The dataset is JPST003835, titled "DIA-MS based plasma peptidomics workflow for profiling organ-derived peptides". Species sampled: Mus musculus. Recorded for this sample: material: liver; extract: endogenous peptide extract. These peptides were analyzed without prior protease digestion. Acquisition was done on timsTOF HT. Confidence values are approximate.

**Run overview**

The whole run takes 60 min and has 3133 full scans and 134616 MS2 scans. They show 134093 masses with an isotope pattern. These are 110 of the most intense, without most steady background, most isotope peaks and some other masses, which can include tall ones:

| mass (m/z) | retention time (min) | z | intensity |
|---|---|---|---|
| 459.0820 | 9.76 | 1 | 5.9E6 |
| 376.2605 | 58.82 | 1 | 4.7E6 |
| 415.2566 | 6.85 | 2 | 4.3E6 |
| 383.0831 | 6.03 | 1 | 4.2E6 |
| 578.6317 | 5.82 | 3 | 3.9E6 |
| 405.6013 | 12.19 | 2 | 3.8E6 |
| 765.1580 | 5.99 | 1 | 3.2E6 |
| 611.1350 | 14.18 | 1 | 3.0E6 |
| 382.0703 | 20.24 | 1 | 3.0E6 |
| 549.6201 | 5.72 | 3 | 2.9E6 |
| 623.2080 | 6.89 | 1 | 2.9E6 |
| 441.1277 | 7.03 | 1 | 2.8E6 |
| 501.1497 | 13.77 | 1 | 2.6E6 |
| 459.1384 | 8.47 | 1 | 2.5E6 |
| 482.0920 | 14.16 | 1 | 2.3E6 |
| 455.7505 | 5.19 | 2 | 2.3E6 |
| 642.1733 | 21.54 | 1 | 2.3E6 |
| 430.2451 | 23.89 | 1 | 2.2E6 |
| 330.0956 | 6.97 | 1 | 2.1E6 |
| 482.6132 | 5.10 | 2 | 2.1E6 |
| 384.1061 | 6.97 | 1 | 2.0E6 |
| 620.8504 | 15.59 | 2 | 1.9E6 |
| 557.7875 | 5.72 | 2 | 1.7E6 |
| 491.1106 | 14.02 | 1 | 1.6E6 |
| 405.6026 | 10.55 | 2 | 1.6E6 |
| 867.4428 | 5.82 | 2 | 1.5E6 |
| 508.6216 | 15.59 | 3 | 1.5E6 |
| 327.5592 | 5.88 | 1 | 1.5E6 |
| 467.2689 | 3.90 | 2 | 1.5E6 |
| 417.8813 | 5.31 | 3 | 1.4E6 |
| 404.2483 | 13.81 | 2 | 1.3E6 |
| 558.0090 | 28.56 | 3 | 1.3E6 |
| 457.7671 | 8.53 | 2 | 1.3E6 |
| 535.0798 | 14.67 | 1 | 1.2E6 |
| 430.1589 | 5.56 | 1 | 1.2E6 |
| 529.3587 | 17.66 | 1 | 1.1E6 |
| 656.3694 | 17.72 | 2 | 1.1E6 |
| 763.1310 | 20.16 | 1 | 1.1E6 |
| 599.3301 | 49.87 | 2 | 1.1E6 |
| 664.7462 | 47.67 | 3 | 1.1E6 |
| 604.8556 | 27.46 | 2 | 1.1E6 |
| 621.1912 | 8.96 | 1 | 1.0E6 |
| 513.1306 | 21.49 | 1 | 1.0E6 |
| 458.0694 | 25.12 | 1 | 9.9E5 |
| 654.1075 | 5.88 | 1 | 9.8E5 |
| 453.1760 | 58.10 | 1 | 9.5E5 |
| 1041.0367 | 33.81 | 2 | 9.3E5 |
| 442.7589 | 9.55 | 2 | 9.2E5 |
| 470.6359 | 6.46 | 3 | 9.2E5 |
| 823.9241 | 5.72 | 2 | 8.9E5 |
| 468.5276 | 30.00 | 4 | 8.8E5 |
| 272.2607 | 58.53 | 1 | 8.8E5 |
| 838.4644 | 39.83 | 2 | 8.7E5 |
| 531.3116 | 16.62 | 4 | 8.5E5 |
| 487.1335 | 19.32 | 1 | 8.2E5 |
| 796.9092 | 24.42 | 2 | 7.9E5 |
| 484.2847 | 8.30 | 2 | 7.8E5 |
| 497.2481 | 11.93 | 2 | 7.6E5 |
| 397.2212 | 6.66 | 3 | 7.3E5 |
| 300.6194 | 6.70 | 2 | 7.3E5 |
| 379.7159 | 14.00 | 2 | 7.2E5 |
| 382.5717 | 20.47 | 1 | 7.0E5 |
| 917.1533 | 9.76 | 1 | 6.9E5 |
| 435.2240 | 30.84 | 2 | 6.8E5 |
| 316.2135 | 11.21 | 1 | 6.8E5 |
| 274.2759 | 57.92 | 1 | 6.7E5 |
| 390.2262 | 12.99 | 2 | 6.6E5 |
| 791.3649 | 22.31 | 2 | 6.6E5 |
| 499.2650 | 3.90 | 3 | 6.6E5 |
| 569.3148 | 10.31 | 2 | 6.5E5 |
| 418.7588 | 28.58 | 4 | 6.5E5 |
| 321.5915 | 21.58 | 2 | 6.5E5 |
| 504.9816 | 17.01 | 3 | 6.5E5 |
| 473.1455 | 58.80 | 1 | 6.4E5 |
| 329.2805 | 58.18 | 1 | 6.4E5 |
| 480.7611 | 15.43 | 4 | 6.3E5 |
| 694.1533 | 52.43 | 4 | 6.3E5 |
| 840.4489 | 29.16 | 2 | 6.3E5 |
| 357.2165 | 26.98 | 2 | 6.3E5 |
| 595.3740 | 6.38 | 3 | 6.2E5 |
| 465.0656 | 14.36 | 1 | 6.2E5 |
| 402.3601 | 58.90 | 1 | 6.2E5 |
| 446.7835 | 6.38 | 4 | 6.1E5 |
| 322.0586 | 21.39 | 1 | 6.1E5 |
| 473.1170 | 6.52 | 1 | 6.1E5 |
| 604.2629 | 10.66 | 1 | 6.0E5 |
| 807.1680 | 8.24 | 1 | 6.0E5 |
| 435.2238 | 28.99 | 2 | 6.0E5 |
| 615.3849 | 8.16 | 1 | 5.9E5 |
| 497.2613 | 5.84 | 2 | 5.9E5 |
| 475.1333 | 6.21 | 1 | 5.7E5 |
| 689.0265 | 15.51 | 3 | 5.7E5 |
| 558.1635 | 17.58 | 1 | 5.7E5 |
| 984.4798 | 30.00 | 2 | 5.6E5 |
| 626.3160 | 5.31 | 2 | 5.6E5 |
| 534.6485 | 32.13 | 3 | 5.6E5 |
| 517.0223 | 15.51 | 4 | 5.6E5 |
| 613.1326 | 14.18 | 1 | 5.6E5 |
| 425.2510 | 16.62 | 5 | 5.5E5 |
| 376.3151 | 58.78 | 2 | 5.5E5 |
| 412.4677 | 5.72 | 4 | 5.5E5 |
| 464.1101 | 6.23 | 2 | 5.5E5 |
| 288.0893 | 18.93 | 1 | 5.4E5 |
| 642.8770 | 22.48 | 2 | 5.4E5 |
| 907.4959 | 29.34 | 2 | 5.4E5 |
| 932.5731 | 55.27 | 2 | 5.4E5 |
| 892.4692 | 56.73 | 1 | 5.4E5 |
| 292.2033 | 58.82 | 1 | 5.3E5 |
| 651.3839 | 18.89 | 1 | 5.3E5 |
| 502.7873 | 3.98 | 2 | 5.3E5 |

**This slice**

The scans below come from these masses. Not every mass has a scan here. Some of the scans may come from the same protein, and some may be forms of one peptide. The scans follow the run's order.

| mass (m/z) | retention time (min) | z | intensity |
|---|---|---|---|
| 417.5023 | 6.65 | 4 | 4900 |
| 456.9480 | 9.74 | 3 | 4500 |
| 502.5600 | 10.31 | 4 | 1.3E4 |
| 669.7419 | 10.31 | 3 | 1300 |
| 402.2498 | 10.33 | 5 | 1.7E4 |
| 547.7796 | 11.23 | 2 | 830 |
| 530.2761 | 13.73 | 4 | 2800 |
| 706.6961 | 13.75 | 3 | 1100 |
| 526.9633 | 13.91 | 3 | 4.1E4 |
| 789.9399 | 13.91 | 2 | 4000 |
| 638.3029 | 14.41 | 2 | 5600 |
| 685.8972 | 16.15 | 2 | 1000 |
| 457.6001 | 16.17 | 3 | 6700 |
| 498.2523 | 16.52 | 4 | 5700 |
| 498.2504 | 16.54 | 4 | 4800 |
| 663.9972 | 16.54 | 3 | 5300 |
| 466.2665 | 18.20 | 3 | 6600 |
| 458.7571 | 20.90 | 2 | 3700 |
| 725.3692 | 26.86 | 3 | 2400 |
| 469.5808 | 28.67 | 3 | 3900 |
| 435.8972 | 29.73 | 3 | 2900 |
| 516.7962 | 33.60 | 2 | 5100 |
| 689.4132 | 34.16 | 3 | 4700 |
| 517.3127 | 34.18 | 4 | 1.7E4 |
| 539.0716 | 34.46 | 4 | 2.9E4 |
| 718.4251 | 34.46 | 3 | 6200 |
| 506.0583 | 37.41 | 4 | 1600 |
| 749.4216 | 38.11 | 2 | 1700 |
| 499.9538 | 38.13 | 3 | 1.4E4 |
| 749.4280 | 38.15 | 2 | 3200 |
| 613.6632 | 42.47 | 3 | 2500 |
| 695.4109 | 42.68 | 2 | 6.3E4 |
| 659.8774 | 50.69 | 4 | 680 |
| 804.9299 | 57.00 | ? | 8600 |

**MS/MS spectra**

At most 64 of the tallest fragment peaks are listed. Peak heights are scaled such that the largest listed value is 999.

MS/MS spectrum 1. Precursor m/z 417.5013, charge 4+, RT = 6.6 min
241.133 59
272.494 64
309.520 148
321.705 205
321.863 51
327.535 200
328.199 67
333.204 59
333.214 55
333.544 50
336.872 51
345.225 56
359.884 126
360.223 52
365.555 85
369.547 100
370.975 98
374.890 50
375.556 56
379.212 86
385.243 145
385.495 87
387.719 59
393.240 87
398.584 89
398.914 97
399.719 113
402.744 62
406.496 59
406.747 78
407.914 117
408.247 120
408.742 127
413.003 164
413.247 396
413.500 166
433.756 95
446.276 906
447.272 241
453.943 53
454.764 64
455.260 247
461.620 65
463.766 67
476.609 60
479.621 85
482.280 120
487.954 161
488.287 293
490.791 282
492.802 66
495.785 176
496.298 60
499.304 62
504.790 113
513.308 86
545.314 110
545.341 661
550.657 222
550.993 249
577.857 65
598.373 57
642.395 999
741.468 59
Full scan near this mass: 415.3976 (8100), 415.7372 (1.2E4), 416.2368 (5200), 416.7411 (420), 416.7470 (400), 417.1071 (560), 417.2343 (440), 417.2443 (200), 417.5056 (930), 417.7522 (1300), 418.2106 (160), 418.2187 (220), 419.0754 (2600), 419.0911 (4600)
Peak identities: 309.520 b7^3, 321.705 y6^2, 328.199 y3-NH3, 345.225 y3, 374.890 b9^3, 385.243 y13^4, 385.495 y13^4 iso1, 399.719 b6^2, 407.914 b10^3, 408.247 b10^3 iso1, 413.003 precursor-H2O^4, 413.247 precursor-NH3^4, 413.500 precursor-NH3^4 iso1, 446.276 y4, 454.764 b7-H2O^2, 455.260 b7-NH3^2, 463.766 b7^2, 504.790 b8-NH3^2, 513.308 b8^2, 545.341 y5, 577.857 y10^2, 642.395 y6, 741.468 y7
Interpretation: ERARERKVPVTRIG [very strong, 99%]
Source protein: Atypical kinase COQ8A, mitochondrial (Coq8a, Q60936)

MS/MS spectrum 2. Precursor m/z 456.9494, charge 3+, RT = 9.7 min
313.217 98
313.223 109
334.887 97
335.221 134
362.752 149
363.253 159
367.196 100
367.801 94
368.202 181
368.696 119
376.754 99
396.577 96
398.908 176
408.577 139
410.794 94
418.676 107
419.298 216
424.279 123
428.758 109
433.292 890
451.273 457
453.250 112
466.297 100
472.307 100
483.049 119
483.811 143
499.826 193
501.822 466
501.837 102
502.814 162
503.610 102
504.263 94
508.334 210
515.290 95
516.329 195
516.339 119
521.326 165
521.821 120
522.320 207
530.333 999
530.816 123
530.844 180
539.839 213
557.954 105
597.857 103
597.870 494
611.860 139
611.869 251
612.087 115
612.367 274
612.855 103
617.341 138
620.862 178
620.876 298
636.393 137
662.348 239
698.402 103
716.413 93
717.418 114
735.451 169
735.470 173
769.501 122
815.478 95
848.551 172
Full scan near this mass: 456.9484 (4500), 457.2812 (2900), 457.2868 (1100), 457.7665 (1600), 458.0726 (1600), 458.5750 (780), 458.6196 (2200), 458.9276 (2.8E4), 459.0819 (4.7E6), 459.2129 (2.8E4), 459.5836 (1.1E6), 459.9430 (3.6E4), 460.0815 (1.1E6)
Peak identities: 367.196 y3, 376.754 b6^2, 424.279 b7-H2O^2, 433.292 b7^2, 451.273 precursor-NH3^3, 501.822 b8^2, 504.263 y4, 521.326 b9-H2O^2, 521.821 b9-NH3^2, 530.333 b9^2, 611.860 b10^2, 612.367 y10-NH3^2, 617.341 y5, 620.876 y10^2, 636.393 b5-NH3, 716.413 y6, 735.470 b6-NH3, 815.478 y7, 848.551 b7-NH3
Interpretation: QRRIVVLHGYK [very strong, 99%]
Source protein: Cytochrome P450 2E1 (Cyp2e1, Q05421)

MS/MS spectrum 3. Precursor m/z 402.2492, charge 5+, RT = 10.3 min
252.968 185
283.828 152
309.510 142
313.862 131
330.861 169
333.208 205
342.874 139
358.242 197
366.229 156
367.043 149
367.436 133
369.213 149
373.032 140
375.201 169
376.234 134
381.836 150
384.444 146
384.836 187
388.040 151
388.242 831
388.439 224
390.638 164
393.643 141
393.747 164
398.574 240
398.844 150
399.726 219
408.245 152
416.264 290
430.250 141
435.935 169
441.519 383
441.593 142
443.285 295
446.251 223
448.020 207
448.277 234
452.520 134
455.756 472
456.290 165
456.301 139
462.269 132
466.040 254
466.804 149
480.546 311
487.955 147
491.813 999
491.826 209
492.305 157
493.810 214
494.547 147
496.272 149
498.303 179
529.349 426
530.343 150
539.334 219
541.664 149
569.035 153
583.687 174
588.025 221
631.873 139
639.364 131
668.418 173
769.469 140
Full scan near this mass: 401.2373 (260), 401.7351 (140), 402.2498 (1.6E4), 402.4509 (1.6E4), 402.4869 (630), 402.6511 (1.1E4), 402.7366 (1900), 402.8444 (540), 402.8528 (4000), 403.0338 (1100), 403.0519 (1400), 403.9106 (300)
Peak identities: 309.510 b7^3, 393.747 y7^2, 398.844 precursor-NH3^5, 399.726 b6^2, 416.264 y4, 441.593 b11^3, 443.285 y8^2, 491.813 y9^2, 496.272 b4-NH3, 529.349 y5, 668.418 y6-NH3, 769.469 y7-NH3
Interpretation: ERARERKVPVTRIGRLA [very strong, 99%]
Source protein: Atypical kinase COQ8A, mitochondrial (Coq8a, Q60936)

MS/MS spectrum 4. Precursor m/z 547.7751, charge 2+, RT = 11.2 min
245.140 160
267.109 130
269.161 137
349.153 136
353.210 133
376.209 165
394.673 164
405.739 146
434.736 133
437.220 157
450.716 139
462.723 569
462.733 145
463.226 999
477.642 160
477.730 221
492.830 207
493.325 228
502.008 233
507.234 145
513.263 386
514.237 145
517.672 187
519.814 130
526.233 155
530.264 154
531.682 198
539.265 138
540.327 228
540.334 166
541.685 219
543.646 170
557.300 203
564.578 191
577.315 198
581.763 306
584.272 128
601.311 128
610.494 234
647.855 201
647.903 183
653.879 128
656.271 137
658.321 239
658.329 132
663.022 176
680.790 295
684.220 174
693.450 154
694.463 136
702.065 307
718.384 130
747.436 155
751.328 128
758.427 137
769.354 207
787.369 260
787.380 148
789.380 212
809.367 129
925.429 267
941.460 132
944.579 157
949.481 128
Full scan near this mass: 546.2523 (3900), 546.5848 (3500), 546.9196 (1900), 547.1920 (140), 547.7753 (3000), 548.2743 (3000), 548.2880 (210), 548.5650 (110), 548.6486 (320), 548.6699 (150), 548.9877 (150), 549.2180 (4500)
Peak identities: 269.161 y2, 437.220 b4, 462.723 y7^2, 539.265 precursor-NH3^2, 584.272 b5, 658.329 y5, 769.354 y6-H2O, 787.369 y6, 809.367 b7-NH3
Interpretation: AVHEFQNLH [strong, 90%]
Source protein: Glycogen [starch] synthase, liver (Gys2, Q8VCB3)

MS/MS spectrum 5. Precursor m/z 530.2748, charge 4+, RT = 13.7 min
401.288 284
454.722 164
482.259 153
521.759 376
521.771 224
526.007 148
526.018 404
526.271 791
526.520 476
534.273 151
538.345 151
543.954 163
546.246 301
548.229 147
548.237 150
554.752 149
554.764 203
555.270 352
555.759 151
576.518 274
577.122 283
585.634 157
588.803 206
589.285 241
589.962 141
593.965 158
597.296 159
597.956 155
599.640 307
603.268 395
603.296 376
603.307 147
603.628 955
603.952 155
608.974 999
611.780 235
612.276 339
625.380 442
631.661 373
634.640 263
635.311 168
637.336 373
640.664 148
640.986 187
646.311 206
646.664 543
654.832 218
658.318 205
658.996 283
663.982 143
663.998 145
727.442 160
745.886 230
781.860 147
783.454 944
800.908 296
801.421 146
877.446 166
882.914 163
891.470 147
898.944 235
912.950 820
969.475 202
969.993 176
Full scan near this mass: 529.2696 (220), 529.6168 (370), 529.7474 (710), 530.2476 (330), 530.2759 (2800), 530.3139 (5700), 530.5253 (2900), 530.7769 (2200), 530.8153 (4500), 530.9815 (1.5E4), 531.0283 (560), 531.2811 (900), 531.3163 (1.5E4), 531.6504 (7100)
Peak identities: 401.288 y3, 526.018 precursor-NH3^4, 526.271 precursor-NH3^4 iso1, 526.520 precursor-NH3^4 iso2, 538.345 y4, 546.246 b10-NH3^2, 554.752 b10^2, 603.268 b11-NH3^2, 611.780 b11^2, 612.276 b11^2 iso1, 625.380 y5, 654.832 y12-H2O^2, 663.998 y18^3, 781.860 b15-H2O^2, 783.454 y7
Interpretation: KAGSRYEDSNNLGTSHLLR [strong, 90%]
Source protein: Cytochrome b-c1 complex subunit 2, mitochondrial (Uqcrc2, Q9DB77)

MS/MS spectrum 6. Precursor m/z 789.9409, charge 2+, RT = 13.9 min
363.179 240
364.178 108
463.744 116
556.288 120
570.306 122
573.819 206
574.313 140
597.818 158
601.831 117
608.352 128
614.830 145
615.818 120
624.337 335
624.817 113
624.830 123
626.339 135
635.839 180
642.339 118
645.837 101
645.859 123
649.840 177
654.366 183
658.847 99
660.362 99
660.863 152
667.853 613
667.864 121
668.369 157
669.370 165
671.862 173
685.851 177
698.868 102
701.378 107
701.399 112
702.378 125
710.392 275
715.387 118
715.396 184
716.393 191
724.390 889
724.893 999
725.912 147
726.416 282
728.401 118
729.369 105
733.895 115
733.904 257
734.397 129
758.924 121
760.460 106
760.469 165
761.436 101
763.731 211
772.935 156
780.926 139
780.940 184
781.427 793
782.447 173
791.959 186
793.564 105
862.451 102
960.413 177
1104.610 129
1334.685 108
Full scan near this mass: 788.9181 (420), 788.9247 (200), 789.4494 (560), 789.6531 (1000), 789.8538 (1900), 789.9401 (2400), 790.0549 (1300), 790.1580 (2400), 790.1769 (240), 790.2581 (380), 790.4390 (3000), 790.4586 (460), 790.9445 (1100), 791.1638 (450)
Peak identities: 363.179 b4, 615.818 b12-NH3^2, 624.337 b12^2, 658.847 b13-H2O^2, 667.853 b13^2, 715.387 b14-H2O^2, 724.390 b14^2, 724.893 b14^2 iso1, 725.912 y13^2, 760.460 b7, 780.940 precursor-H2O^2, 781.427 precursor-NH3^2, 1334.685 b13
Interpretation: AGPHIKRGNNTTSLL [very strong, 99%]
Source protein: Cytochrome b-c1 complex subunit 2, mitochondrial (Uqcrc2, Q9DB77)

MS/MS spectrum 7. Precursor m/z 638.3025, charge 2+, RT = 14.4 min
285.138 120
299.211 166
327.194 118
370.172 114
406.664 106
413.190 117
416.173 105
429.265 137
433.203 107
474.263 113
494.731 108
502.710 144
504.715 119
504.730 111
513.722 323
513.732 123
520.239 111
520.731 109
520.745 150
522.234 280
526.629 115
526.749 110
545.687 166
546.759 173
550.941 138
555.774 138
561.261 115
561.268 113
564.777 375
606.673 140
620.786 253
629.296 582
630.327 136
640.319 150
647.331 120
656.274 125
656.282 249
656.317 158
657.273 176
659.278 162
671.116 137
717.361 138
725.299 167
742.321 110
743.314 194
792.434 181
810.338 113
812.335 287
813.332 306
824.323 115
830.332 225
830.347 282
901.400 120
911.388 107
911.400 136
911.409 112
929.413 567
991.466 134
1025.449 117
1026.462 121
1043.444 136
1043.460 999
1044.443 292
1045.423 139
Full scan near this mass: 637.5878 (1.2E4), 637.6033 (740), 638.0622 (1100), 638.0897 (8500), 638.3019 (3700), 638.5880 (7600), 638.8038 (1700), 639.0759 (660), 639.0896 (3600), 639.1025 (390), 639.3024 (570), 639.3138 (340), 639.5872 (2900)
Peak identities: 285.138 b2, 413.190 b3, 513.722 b10-NH3^2, 522.234 b10^2, 564.777 y11^2, 629.296 precursor-H2O^2, 656.282 b5, 725.299 b6-H2O, 743.314 b6, 812.335 b7-H2O, 813.332 b7-NH3, 830.347 b7, 911.400 b8-H2O, 929.413 b8, 991.466 y10, 1025.449 b10-H2O, 1043.460 b10
Interpretation: FHQDQSSVGGLT [very strong, 99%]
Source protein: Atypical kinase COQ8A, mitochondrial (Coq8a, Q60936)

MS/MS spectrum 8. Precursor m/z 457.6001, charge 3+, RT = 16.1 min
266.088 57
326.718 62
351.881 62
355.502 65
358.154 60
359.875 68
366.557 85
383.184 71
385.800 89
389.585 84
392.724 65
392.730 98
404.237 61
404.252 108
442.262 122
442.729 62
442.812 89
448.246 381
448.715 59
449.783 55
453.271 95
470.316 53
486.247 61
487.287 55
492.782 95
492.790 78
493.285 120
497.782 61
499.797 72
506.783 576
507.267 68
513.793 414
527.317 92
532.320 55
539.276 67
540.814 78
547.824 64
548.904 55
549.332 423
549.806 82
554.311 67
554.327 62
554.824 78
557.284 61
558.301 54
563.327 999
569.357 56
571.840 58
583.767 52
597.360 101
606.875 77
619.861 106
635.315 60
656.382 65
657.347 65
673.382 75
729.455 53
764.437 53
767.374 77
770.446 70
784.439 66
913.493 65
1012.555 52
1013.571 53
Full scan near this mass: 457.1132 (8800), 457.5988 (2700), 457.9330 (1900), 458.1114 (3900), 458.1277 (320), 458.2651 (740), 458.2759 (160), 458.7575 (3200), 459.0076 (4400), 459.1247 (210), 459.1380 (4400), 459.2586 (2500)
Peak identities: 358.154 b3, 392.724 b7^2, 448.246 b8-H2O^2, 486.247 b4, 497.782 b9-H2O^2, 506.783 b9^2, 539.276 b5-H2O, 554.311 b10-H2O^2, 557.284 b5, 563.327 b10^2, 619.861 b11^2, 784.439 b7, 913.493 b8, 1012.555 b9
Interpretation: HGYKAVKEVLLN [very strong, 99%]
Source protein: Cytochrome P450 2E1 (Cyp2e1, Q05421)

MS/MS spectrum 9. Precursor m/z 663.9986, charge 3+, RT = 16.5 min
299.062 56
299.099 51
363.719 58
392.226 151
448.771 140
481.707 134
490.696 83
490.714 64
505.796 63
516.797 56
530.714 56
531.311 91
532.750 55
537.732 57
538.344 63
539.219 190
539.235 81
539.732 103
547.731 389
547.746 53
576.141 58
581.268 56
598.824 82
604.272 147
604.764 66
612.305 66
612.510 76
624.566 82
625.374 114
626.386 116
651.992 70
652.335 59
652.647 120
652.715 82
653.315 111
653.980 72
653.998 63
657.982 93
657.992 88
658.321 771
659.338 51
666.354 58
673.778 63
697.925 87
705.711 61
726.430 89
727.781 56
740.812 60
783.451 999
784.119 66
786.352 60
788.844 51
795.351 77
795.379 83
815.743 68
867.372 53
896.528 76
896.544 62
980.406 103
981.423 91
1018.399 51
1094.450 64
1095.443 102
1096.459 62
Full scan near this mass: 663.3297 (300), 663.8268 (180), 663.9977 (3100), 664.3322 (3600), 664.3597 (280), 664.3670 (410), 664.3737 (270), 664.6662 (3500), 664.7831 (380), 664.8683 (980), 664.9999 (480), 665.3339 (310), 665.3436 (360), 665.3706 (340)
Relative to scan 5, the neutral mass is about 128.10 Da lighter. The peaks in common include scan 5's y4, y5 and y7. Shifted by that mass, divided by the ion's charge: that scan's b10^2 to 490.714 (b9^2 here), b11^2 to 547.731 (b10^2 here).
Peak identities: 363.719 y6^2, 392.226 y7^2, 448.771 y8^2, 481.707 b9-H2O^2, 490.714 b9^2, 505.796 y9^2, 538.344 y4, 539.219 b10-NH3^2, 547.731 b10^2, 604.272 b11^2, 625.374 y5, 657.992 precursor-H2O^3, 658.321 precursor-NH3^3, 726.430 y6, 783.451 y7, 786.352 b15-H2O^2, 795.351 b15^2, 896.528 y8, 980.406 b9, 1094.450 b10
Interpretation: AGSRYEDSNNLGTSHLLR [strong, 90%]
Source protein: Cytochrome b-c1 complex subunit 2, mitochondrial (Uqcrc2, Q9DB77)

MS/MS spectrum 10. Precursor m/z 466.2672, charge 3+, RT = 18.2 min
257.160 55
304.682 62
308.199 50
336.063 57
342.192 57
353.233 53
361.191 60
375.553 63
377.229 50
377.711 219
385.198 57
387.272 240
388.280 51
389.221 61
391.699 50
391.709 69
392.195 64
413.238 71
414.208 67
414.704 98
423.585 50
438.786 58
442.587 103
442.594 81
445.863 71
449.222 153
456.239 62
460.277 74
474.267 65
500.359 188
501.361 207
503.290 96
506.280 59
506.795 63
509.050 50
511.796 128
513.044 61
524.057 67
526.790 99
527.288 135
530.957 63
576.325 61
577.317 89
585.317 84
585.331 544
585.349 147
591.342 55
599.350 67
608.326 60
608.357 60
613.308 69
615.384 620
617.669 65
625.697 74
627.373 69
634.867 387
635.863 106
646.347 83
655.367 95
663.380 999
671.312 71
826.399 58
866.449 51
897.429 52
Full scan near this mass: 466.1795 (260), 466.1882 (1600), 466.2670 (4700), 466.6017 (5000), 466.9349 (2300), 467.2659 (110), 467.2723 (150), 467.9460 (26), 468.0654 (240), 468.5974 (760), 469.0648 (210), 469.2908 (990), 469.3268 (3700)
Peak identities: 257.160 y2-NH3, 308.199 y5^2, 387.272 y3, 391.709 b8^2, 442.587 y12^3, 449.222 b9^2, 500.359 y4, 503.290 y9-NH3^2, 511.796 y9^2, 576.325 y10-H2O^2, 585.331 y10^2, 615.384 y5, 634.867 y11^2, 663.380 y12^2, 897.429 b9
Interpretation: AGVFRGGHDILVR [very strong, 99%]
Source protein: Coatomer subunit gamma-1 (Copg1, Q9QZE5)

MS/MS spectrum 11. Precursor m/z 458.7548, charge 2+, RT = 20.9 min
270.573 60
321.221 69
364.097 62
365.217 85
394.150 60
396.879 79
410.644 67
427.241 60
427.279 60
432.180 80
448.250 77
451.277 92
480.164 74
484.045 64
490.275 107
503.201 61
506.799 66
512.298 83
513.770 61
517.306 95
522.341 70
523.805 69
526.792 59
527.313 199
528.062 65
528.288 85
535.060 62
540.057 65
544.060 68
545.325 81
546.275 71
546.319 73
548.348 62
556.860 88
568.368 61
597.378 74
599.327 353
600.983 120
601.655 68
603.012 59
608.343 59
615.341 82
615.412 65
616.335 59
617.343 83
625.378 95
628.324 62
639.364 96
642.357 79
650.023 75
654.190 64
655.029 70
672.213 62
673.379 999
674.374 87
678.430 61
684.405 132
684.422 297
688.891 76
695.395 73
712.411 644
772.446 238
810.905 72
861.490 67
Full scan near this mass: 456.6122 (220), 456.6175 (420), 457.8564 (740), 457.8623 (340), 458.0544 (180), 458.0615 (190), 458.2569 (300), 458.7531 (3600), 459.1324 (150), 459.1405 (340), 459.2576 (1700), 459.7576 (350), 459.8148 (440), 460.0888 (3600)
Peak identities: 527.313 y4-H2O, 528.288 b5, 545.325 y4, 599.327 b6, 673.379 y5, 712.411 b7, 772.446 y6
Interpretation: SGVQRAIW [very strong, 98%]
Source protein: Small ribosomal subunit protein uS14m (Mrps14, Q9CR88)

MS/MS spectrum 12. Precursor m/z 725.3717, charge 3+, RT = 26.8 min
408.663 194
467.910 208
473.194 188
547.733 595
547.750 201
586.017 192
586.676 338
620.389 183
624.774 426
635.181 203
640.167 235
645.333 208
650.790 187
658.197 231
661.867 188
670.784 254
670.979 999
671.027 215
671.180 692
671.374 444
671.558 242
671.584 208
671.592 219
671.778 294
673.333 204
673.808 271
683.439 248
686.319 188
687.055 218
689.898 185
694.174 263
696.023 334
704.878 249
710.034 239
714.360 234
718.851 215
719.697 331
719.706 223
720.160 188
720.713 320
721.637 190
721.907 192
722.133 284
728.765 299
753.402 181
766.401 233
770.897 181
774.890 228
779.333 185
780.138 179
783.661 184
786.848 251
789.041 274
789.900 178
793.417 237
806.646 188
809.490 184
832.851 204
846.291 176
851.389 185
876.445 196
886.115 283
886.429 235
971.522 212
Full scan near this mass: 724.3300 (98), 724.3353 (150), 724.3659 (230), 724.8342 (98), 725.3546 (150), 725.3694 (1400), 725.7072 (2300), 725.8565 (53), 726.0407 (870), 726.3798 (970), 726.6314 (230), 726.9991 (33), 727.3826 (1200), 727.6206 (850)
Peak identities: 547.733 b10^2, 719.697 precursor-NH3^3, 779.333 b7, 786.848 b15-NH3^2, 809.490 y7
Interpretation: AGSRYEDSNNLGTSHLLRLA [weak, 60%]
Source protein: Cytochrome b-c1 complex subunit 2, mitochondrial (Uqcrc2, Q9DB77), if the peptide is right

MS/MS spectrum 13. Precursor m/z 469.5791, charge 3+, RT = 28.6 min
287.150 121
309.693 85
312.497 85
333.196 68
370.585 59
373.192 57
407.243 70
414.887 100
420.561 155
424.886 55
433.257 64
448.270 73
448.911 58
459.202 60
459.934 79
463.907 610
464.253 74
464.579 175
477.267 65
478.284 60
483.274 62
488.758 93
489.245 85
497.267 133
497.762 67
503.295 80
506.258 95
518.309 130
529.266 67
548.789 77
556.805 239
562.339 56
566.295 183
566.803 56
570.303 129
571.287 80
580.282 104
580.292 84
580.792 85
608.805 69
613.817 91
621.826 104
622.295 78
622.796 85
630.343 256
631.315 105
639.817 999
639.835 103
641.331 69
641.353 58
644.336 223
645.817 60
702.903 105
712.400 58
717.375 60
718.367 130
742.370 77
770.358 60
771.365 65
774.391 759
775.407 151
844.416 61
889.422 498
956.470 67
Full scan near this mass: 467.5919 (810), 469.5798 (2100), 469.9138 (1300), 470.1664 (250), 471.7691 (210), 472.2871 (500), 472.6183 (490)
Peak identities: 333.196 b3, 373.192 b4-NH3, 463.907 precursor-NH3^3, 488.758 b9-NH3^2, 497.267 b9^2, 518.309 b5, 529.266 y9-NH3^2, 570.303 y4, 639.817 y11^2, 644.336 b11^2, 717.375 y5, 774.391 y6, 889.422 y7
Interpretation: KGFGKDGFRFFT [very strong, 99%]
Source protein: Pyridoxine-5'-phosphate oxidase (Pnpo, Q91XF0)

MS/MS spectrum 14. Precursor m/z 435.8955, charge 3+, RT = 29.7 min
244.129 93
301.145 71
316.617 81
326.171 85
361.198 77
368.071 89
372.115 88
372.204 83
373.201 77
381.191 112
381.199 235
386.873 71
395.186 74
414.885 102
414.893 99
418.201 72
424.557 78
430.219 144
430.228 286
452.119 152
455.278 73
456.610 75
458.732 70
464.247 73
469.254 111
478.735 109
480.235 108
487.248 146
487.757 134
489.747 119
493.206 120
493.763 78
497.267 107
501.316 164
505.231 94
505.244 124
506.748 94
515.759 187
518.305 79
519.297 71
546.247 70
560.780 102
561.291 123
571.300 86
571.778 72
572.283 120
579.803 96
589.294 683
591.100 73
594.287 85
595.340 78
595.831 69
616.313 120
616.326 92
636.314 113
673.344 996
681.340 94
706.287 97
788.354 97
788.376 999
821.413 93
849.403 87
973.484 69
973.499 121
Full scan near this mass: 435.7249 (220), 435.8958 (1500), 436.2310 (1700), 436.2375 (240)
Relative to scan 13, this peptide measures about 101.05 Da lighter. The peaks in common include scan 13's b5 and b9^2. Shifted by that mass, divided by the ion's charge: that scan's y4 to 469.254 (y3 here), y5 to 616.326 (y4 here), y6 to 673.344 (y5 here), y7 to 788.376 (y6 here), y11^2 to 589.294 (y10^2 here).
Peak identities: 244.129 int KD, 361.198 int GFR, 372.204 b4-H2O, 430.219 precursor-NH3^3, 458.732 y7^2, 469.254 y3, 478.735 y8-NH3^2, 487.248 y8^2, 497.267 b9^2, 518.305 b5, 560.780 y9^2, 589.294 y10^2, 616.313 b6-NH3, 616.326 y4, 673.344 y5, 788.376 y6, 973.484 y8
Interpretation: KGFGKDGFRFF [very strong, 99%]
Source protein: Pyridoxine-5'-phosphate oxidase (Pnpo, Q91XF0)

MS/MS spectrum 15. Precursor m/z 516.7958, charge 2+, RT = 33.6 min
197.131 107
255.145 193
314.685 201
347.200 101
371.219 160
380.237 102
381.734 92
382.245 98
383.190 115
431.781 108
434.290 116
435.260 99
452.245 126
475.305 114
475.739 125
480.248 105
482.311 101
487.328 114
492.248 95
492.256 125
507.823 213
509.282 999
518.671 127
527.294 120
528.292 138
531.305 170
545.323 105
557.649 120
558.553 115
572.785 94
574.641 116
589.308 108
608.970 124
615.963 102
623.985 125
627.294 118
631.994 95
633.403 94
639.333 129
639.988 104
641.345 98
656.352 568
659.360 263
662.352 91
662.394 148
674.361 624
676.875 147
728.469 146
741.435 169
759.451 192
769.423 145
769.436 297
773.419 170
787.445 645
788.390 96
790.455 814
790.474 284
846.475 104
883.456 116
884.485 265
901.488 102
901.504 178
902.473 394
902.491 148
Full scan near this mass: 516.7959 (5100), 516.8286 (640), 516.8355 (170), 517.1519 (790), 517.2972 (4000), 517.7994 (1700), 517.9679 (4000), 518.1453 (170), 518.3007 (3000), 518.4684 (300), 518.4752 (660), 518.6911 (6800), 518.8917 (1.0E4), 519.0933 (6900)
Peak identities: 255.145 b4-H2O^2, 509.282 b4-H2O, 527.294 b4, 531.305 int RFIN, 656.352 b5-H2O, 662.394 y5, 674.361 b5, 759.451 a6, 769.436 b6-H2O, 787.445 b6, 790.455 y6, 901.488 b7
Interpretation: EIQRFINL [very strong, 99%]
Source protein: Cytochrome P450 2E1 (Cyp2e1, Q05421)

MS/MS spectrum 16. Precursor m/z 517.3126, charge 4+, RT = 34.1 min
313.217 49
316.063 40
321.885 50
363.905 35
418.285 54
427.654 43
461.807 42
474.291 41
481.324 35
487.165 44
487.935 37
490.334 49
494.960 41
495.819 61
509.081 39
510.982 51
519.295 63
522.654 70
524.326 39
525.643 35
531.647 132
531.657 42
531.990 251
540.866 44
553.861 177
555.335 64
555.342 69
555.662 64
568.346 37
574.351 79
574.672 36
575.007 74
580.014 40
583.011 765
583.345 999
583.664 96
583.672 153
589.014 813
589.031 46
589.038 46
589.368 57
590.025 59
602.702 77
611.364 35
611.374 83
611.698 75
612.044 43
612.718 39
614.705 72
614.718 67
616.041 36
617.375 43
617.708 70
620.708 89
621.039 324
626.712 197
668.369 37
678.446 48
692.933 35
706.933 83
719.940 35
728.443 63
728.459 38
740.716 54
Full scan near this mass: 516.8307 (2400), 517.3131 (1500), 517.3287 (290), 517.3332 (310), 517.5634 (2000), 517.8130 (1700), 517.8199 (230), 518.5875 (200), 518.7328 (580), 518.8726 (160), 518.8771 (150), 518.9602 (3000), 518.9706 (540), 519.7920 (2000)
Peak identities: 313.217 b5^2, 418.285 b7^2, 474.291 y5, 495.819 b9-NH3^2, 531.647 b14^3, 553.861 b10^2, 555.335 b15^3, 589.014 b16^3, 626.712 b17^3, 719.940 b13-NH3^2, 728.443 b13^2
Interpretation: RARKLPIATVFTTHATLLG [strong, 90%]
Source protein: Glycogen [starch] synthase, liver (Gys2, Q8VCB3)

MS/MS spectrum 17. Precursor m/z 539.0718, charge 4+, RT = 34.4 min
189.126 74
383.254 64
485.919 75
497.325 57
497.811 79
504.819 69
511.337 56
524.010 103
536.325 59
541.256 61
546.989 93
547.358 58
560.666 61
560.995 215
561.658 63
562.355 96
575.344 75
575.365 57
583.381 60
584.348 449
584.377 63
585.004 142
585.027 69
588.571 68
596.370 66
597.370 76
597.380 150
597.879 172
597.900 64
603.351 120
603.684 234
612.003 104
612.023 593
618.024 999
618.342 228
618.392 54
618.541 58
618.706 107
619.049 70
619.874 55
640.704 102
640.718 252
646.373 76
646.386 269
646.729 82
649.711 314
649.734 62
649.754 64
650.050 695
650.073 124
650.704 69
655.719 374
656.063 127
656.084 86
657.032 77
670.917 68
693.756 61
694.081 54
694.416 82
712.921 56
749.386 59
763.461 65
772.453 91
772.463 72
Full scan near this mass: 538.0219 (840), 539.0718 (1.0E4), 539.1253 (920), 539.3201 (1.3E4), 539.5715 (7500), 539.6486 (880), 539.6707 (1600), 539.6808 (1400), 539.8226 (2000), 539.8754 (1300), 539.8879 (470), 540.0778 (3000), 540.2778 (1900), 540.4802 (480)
Compared with scan 16, the neutral mass is about 87.04 Da heavier. Moved by the same mass, divided by the ion's charge: scan 16's b10^2 to 597.380 (b11^2 here), b14^3 to 560.666 (b15^3 here), b15^3 to 584.348 (b16^3 here), b16^3 to 618.024 (b17^3 here), b17^3 to 655.719 (b18^3 here).
Peak identities: 189.126 y2, 497.325 b9^2, 560.666 b15^3, 561.658 y16^3, 584.348 b16^3, 597.380 b11^2, 597.879 b11^2 iso1, 618.024 b17^3, 655.719 b18^3, 670.917 b12^2, 712.921 b13-NH3^2, 763.461 b14-NH3^2
Interpretation: SRARKLPIATVFTTHATLLG [strong, 90%]
Source protein: Glycogen [starch] synthase, liver (Gys2, Q8VCB3)

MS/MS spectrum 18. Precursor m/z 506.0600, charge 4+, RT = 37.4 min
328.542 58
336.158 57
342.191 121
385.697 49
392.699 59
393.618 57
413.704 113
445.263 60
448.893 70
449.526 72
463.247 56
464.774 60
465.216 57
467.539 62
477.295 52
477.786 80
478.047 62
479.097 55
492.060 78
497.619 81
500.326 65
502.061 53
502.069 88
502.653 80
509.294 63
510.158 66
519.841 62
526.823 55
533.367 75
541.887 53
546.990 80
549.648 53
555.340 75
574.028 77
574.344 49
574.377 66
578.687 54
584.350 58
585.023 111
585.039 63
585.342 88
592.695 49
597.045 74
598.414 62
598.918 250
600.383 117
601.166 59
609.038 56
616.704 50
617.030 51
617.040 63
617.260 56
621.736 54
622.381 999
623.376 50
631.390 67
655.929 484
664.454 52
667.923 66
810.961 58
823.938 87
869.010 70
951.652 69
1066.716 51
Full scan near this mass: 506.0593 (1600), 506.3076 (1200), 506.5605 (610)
Peak identities: 413.704 b8^2, 533.367 y9-NH3^2, 598.414 y10^2, 622.381 y16^3, 655.929 y11^2, 951.652 y8-H2O
Interpretation: GVFRGGHDILVRSRLLLL [weak, 60%]
Source protein: Coatomer subunit gamma-1 (Copg1, Q9QZE5), if the peptide is right

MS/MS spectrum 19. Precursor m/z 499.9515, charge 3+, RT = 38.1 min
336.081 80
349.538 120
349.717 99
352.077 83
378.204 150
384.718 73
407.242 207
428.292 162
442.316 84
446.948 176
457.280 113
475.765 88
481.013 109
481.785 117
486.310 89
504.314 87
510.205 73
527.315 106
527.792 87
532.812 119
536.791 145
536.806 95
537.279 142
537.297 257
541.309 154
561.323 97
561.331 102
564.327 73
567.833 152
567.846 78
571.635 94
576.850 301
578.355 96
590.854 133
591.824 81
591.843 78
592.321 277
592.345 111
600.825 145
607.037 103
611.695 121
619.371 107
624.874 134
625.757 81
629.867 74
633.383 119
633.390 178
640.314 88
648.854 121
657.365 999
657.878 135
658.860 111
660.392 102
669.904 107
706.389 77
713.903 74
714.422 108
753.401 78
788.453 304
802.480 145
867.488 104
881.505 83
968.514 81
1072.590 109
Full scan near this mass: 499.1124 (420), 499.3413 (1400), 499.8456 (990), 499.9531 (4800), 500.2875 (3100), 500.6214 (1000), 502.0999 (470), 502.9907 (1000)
Peak identities: 527.792 y9-H2O^2, 536.791 y9^2, 561.323 y5, 567.833 b10-H2O^2, 591.824 y10-H2O^2, 600.825 y10^2, 633.383 b11^2, 648.854 y11-NH3^2, 657.365 y11^2, 713.903 y12^2, 788.453 y7, 1072.590 y9
Interpretation: AILQHFNLKSLVD [very strong, 99%]
Source protein: Cytochrome P450 2E1 (Cyp2e1, Q05421)

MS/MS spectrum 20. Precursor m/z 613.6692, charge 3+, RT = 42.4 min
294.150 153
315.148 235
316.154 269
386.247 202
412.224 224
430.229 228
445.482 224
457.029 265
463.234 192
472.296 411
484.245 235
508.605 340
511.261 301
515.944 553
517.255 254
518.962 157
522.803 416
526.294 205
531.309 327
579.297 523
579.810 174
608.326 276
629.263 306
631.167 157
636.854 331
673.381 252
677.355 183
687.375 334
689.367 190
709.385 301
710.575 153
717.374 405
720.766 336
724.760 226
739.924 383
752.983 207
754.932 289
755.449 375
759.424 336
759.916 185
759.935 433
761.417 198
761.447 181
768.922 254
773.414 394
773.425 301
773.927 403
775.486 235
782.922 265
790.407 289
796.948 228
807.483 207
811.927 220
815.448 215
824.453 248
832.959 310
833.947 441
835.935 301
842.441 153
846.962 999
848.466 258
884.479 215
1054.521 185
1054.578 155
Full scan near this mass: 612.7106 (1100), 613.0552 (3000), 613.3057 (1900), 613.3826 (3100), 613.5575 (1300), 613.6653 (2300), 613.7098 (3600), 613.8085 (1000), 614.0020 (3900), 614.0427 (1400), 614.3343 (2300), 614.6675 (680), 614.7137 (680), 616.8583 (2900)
Peak identities: 294.150 y2, 511.261 b6-H2O, 531.309 b10^2, 773.425 b14^2, 773.927 b14^2 iso1, 833.947 y14^2, 846.962 b15^2, 884.479 y15^2, 1054.521 y8
Interpretation: ATGDLAKKYLWQGLFQ [strong, 90%]
Source protein: GDH/6PGL endoplasmic bifunctional protein (H6pd, Q8CFX1)

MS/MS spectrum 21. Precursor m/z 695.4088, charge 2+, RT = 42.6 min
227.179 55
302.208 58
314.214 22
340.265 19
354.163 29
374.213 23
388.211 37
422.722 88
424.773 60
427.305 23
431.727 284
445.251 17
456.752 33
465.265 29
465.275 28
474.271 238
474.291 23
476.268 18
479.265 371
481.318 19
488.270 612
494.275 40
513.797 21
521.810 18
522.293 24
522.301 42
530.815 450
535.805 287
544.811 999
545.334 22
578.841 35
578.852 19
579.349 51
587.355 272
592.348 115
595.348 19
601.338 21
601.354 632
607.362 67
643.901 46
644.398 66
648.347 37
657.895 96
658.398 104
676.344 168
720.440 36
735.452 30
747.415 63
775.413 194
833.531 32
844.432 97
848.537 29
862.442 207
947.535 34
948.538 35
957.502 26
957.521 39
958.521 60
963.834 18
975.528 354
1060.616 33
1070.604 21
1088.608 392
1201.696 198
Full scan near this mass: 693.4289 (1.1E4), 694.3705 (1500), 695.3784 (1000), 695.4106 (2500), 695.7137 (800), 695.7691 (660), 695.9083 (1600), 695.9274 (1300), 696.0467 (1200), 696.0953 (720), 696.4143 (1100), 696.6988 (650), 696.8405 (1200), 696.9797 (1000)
Peak identities: 302.208 y3, 354.163 b3, 388.211 b7^2, 422.722 b8-H2O^2, 431.727 b8^2, 479.265 b9-H2O^2, 488.270 b9^2, 535.805 b10-H2O^2, 544.811 b10^2, 592.348 b11-H2O^2, 601.354 b11^2, 648.347 a6, 657.895 b12^2, 658.398 b12^2 iso1, 676.344 b6, 747.415 a7, 775.413 b7, 833.531 y8-H2O, 844.432 b8-H2O, 862.442 b8, 947.535 a9, 948.538 a9 iso1, 957.521 b9-H2O, 975.528 b9, 1060.616 a10, 1070.604 b10-H2O, 1088.608 b10, 1201.696 b11
Interpretation: (pyro)-QELKGHVSIILLG [very strong, 99%]
Source protein: GDH/6PGL endoplasmic bifunctional protein (H6pd, Q8CFX1)

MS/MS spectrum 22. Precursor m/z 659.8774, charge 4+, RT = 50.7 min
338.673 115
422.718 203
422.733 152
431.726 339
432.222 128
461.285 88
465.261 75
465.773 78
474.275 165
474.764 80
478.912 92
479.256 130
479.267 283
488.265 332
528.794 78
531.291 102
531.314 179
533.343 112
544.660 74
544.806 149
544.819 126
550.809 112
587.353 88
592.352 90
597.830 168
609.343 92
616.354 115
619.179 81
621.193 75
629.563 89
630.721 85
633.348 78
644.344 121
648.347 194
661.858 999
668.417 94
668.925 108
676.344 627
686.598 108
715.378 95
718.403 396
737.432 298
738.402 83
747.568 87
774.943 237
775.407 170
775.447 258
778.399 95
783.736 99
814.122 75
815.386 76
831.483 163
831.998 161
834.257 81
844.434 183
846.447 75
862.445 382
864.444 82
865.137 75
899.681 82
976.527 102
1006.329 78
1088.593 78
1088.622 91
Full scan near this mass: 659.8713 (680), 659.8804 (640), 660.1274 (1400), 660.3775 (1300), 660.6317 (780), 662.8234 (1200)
Compared with scan 21, this peptide measures about 1246.68 Da heavier. Recurring here: scan 21's b6, b7, b8, b8^2, b9^2, b10 and b10^2.
Peak identities: 338.673 b6^2, 422.718 b8-H2O^2, 431.726 b8^2, 461.285 y7^2, 479.256 b9-H2O^2, 479.267 y13^3, 488.265 b9^2, 533.343 int KKYL, 544.806 b10^2, 592.352 y16^3, 597.830 y10^2, 609.343 y4, 633.348 y11^2, 648.347 a6, 661.858 y12^2, 676.344 b6, 718.403 y13^2, 737.432 y5, 774.943 y14^2, 775.407 b7, 775.447 y14^2 iso1, 831.483 y15^2, 844.434 b8-H2O, 862.445 b8, 1088.622 b10
Interpretation: (pyro)-QELKGHVSIILLGATGDLAKKYLW [very strong, 99%]
Source protein: GDH/6PGL endoplasmic bifunctional protein (H6pd, Q8CFX1)

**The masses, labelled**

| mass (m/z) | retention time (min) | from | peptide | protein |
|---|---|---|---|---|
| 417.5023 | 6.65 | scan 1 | ERARERKVPVTRIG | Coq8a |
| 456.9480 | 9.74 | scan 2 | QRRIVVLHGYK | Cyp2e1 |
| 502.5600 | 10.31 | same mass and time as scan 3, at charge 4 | ERARERKVPVTRIGRLA | Coq8a |
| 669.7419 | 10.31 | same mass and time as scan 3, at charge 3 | ERARERKVPVTRIGRLA | Coq8a |
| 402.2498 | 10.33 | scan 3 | ERARERKVPVTRIGRLA | Coq8a |
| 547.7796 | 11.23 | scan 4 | AVHEFQNLH | Gys2 |
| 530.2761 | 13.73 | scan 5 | KAGSRYEDSNNLGTSHLLR | Uqcrc2 |
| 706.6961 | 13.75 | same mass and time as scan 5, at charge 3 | KAGSRYEDSNNLGTSHLLR | Uqcrc2 |
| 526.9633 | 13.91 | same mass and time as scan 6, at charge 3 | AGPHIKRGNNTTSLL | Uqcrc2 |
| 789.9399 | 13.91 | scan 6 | AGPHIKRGNNTTSLL | Uqcrc2 |
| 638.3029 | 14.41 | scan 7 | FHQDQSSVGGLT | Coq8a |
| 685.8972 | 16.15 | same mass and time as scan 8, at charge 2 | HGYKAVKEVLLN | Cyp2e1 |
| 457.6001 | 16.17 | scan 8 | HGYKAVKEVLLN | Cyp2e1 |
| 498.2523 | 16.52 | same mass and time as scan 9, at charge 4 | AGSRYEDSNNLGTSHLLR | Uqcrc2 |
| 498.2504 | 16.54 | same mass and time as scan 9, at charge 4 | AGSRYEDSNNLGTSHLLR | Uqcrc2 |
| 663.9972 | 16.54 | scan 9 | AGSRYEDSNNLGTSHLLR | Uqcrc2 |
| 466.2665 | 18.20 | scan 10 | AGVFRGGHDILVR | Copg1 |
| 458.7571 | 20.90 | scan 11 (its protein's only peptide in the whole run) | SGVQRAIW | Mrps14 (rests on one peptide) |
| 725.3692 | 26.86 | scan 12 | AGSRYEDSNNLGTSHLLRLA (uncertain) | Uqcrc2, if the peptide is right |
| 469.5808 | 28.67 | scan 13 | KGFGKDGFRFFT | Pnpo |
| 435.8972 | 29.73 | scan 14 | KGFGKDGFRFF | Pnpo |
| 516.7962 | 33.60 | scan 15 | EIQRFINL | Cyp2e1 |
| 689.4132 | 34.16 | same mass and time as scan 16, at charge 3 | RARKLPIATVFTTHATLLG | Gys2 |
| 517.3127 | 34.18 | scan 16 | RARKLPIATVFTTHATLLG | Gys2 |
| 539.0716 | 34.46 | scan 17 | SRARKLPIATVFTTHATLLG | Gys2 |
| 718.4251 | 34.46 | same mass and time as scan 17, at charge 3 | SRARKLPIATVFTTHATLLG | Gys2 |
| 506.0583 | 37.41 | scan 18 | GVFRGGHDILVRSRLLLL (uncertain) | Copg1, if the peptide is right |
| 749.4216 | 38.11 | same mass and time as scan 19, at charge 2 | AILQHFNLKSLVD | Cyp2e1 |
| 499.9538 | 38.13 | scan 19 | AILQHFNLKSLVD | Cyp2e1 |
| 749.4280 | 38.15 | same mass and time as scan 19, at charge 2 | AILQHFNLKSLVD | Cyp2e1 |
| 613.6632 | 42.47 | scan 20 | ATGDLAKKYLWQGLFQ | H6pd |
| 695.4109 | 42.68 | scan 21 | (pyro)-QELKGHVSIILLG | H6pd |
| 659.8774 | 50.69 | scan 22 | (pyro)-QELKGHVSIILLGATGDLAKKYLW | H6pd |
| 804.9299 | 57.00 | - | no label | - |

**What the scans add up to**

- Scans 1, 3 and 7: 3 peptides of Atypical kinase COQ8A, mitochondrial (Coq8a, Q60936). These scans cover residues 160-171 and 196-212 of its 645 residues.
- Scans 2, 8, 15 and 19: 4 peptides of Cytochrome P450 2E1 (Cyp2e1, Q05421). These scans cover residues 74-92, 356-363 and 453-465 of its 493 residues.
- Scans 4, 16 and 17: 3 peptides of Glycogen [starch] synthase, liver (Gys2, Q8VCB3). These scans cover residues 191-210 and 289-297 of its 704 residues.
- Scans 5, 6 and 9: 3 peptides of Cytochrome b-c1 complex subunit 2, mitochondrial (Uqcrc2, Q9DB77). These scans cover residues 66-84 and 295-309 of its 453 residues. Scan 12 may belong here too.
- Scans 13 and 14: 2 peptides of Pyridoxine-5'-phosphate oxidase (Pnpo, Q91XF0). These scans cover residues 100-111 of its 261 residues.
- Scans 20, 21 and 22: 3 peptides of GDH/6PGL endoplasmic bifunctional protein (H6pd, Q8CFX1). These scans cover residues 17-45 of its 789 residues.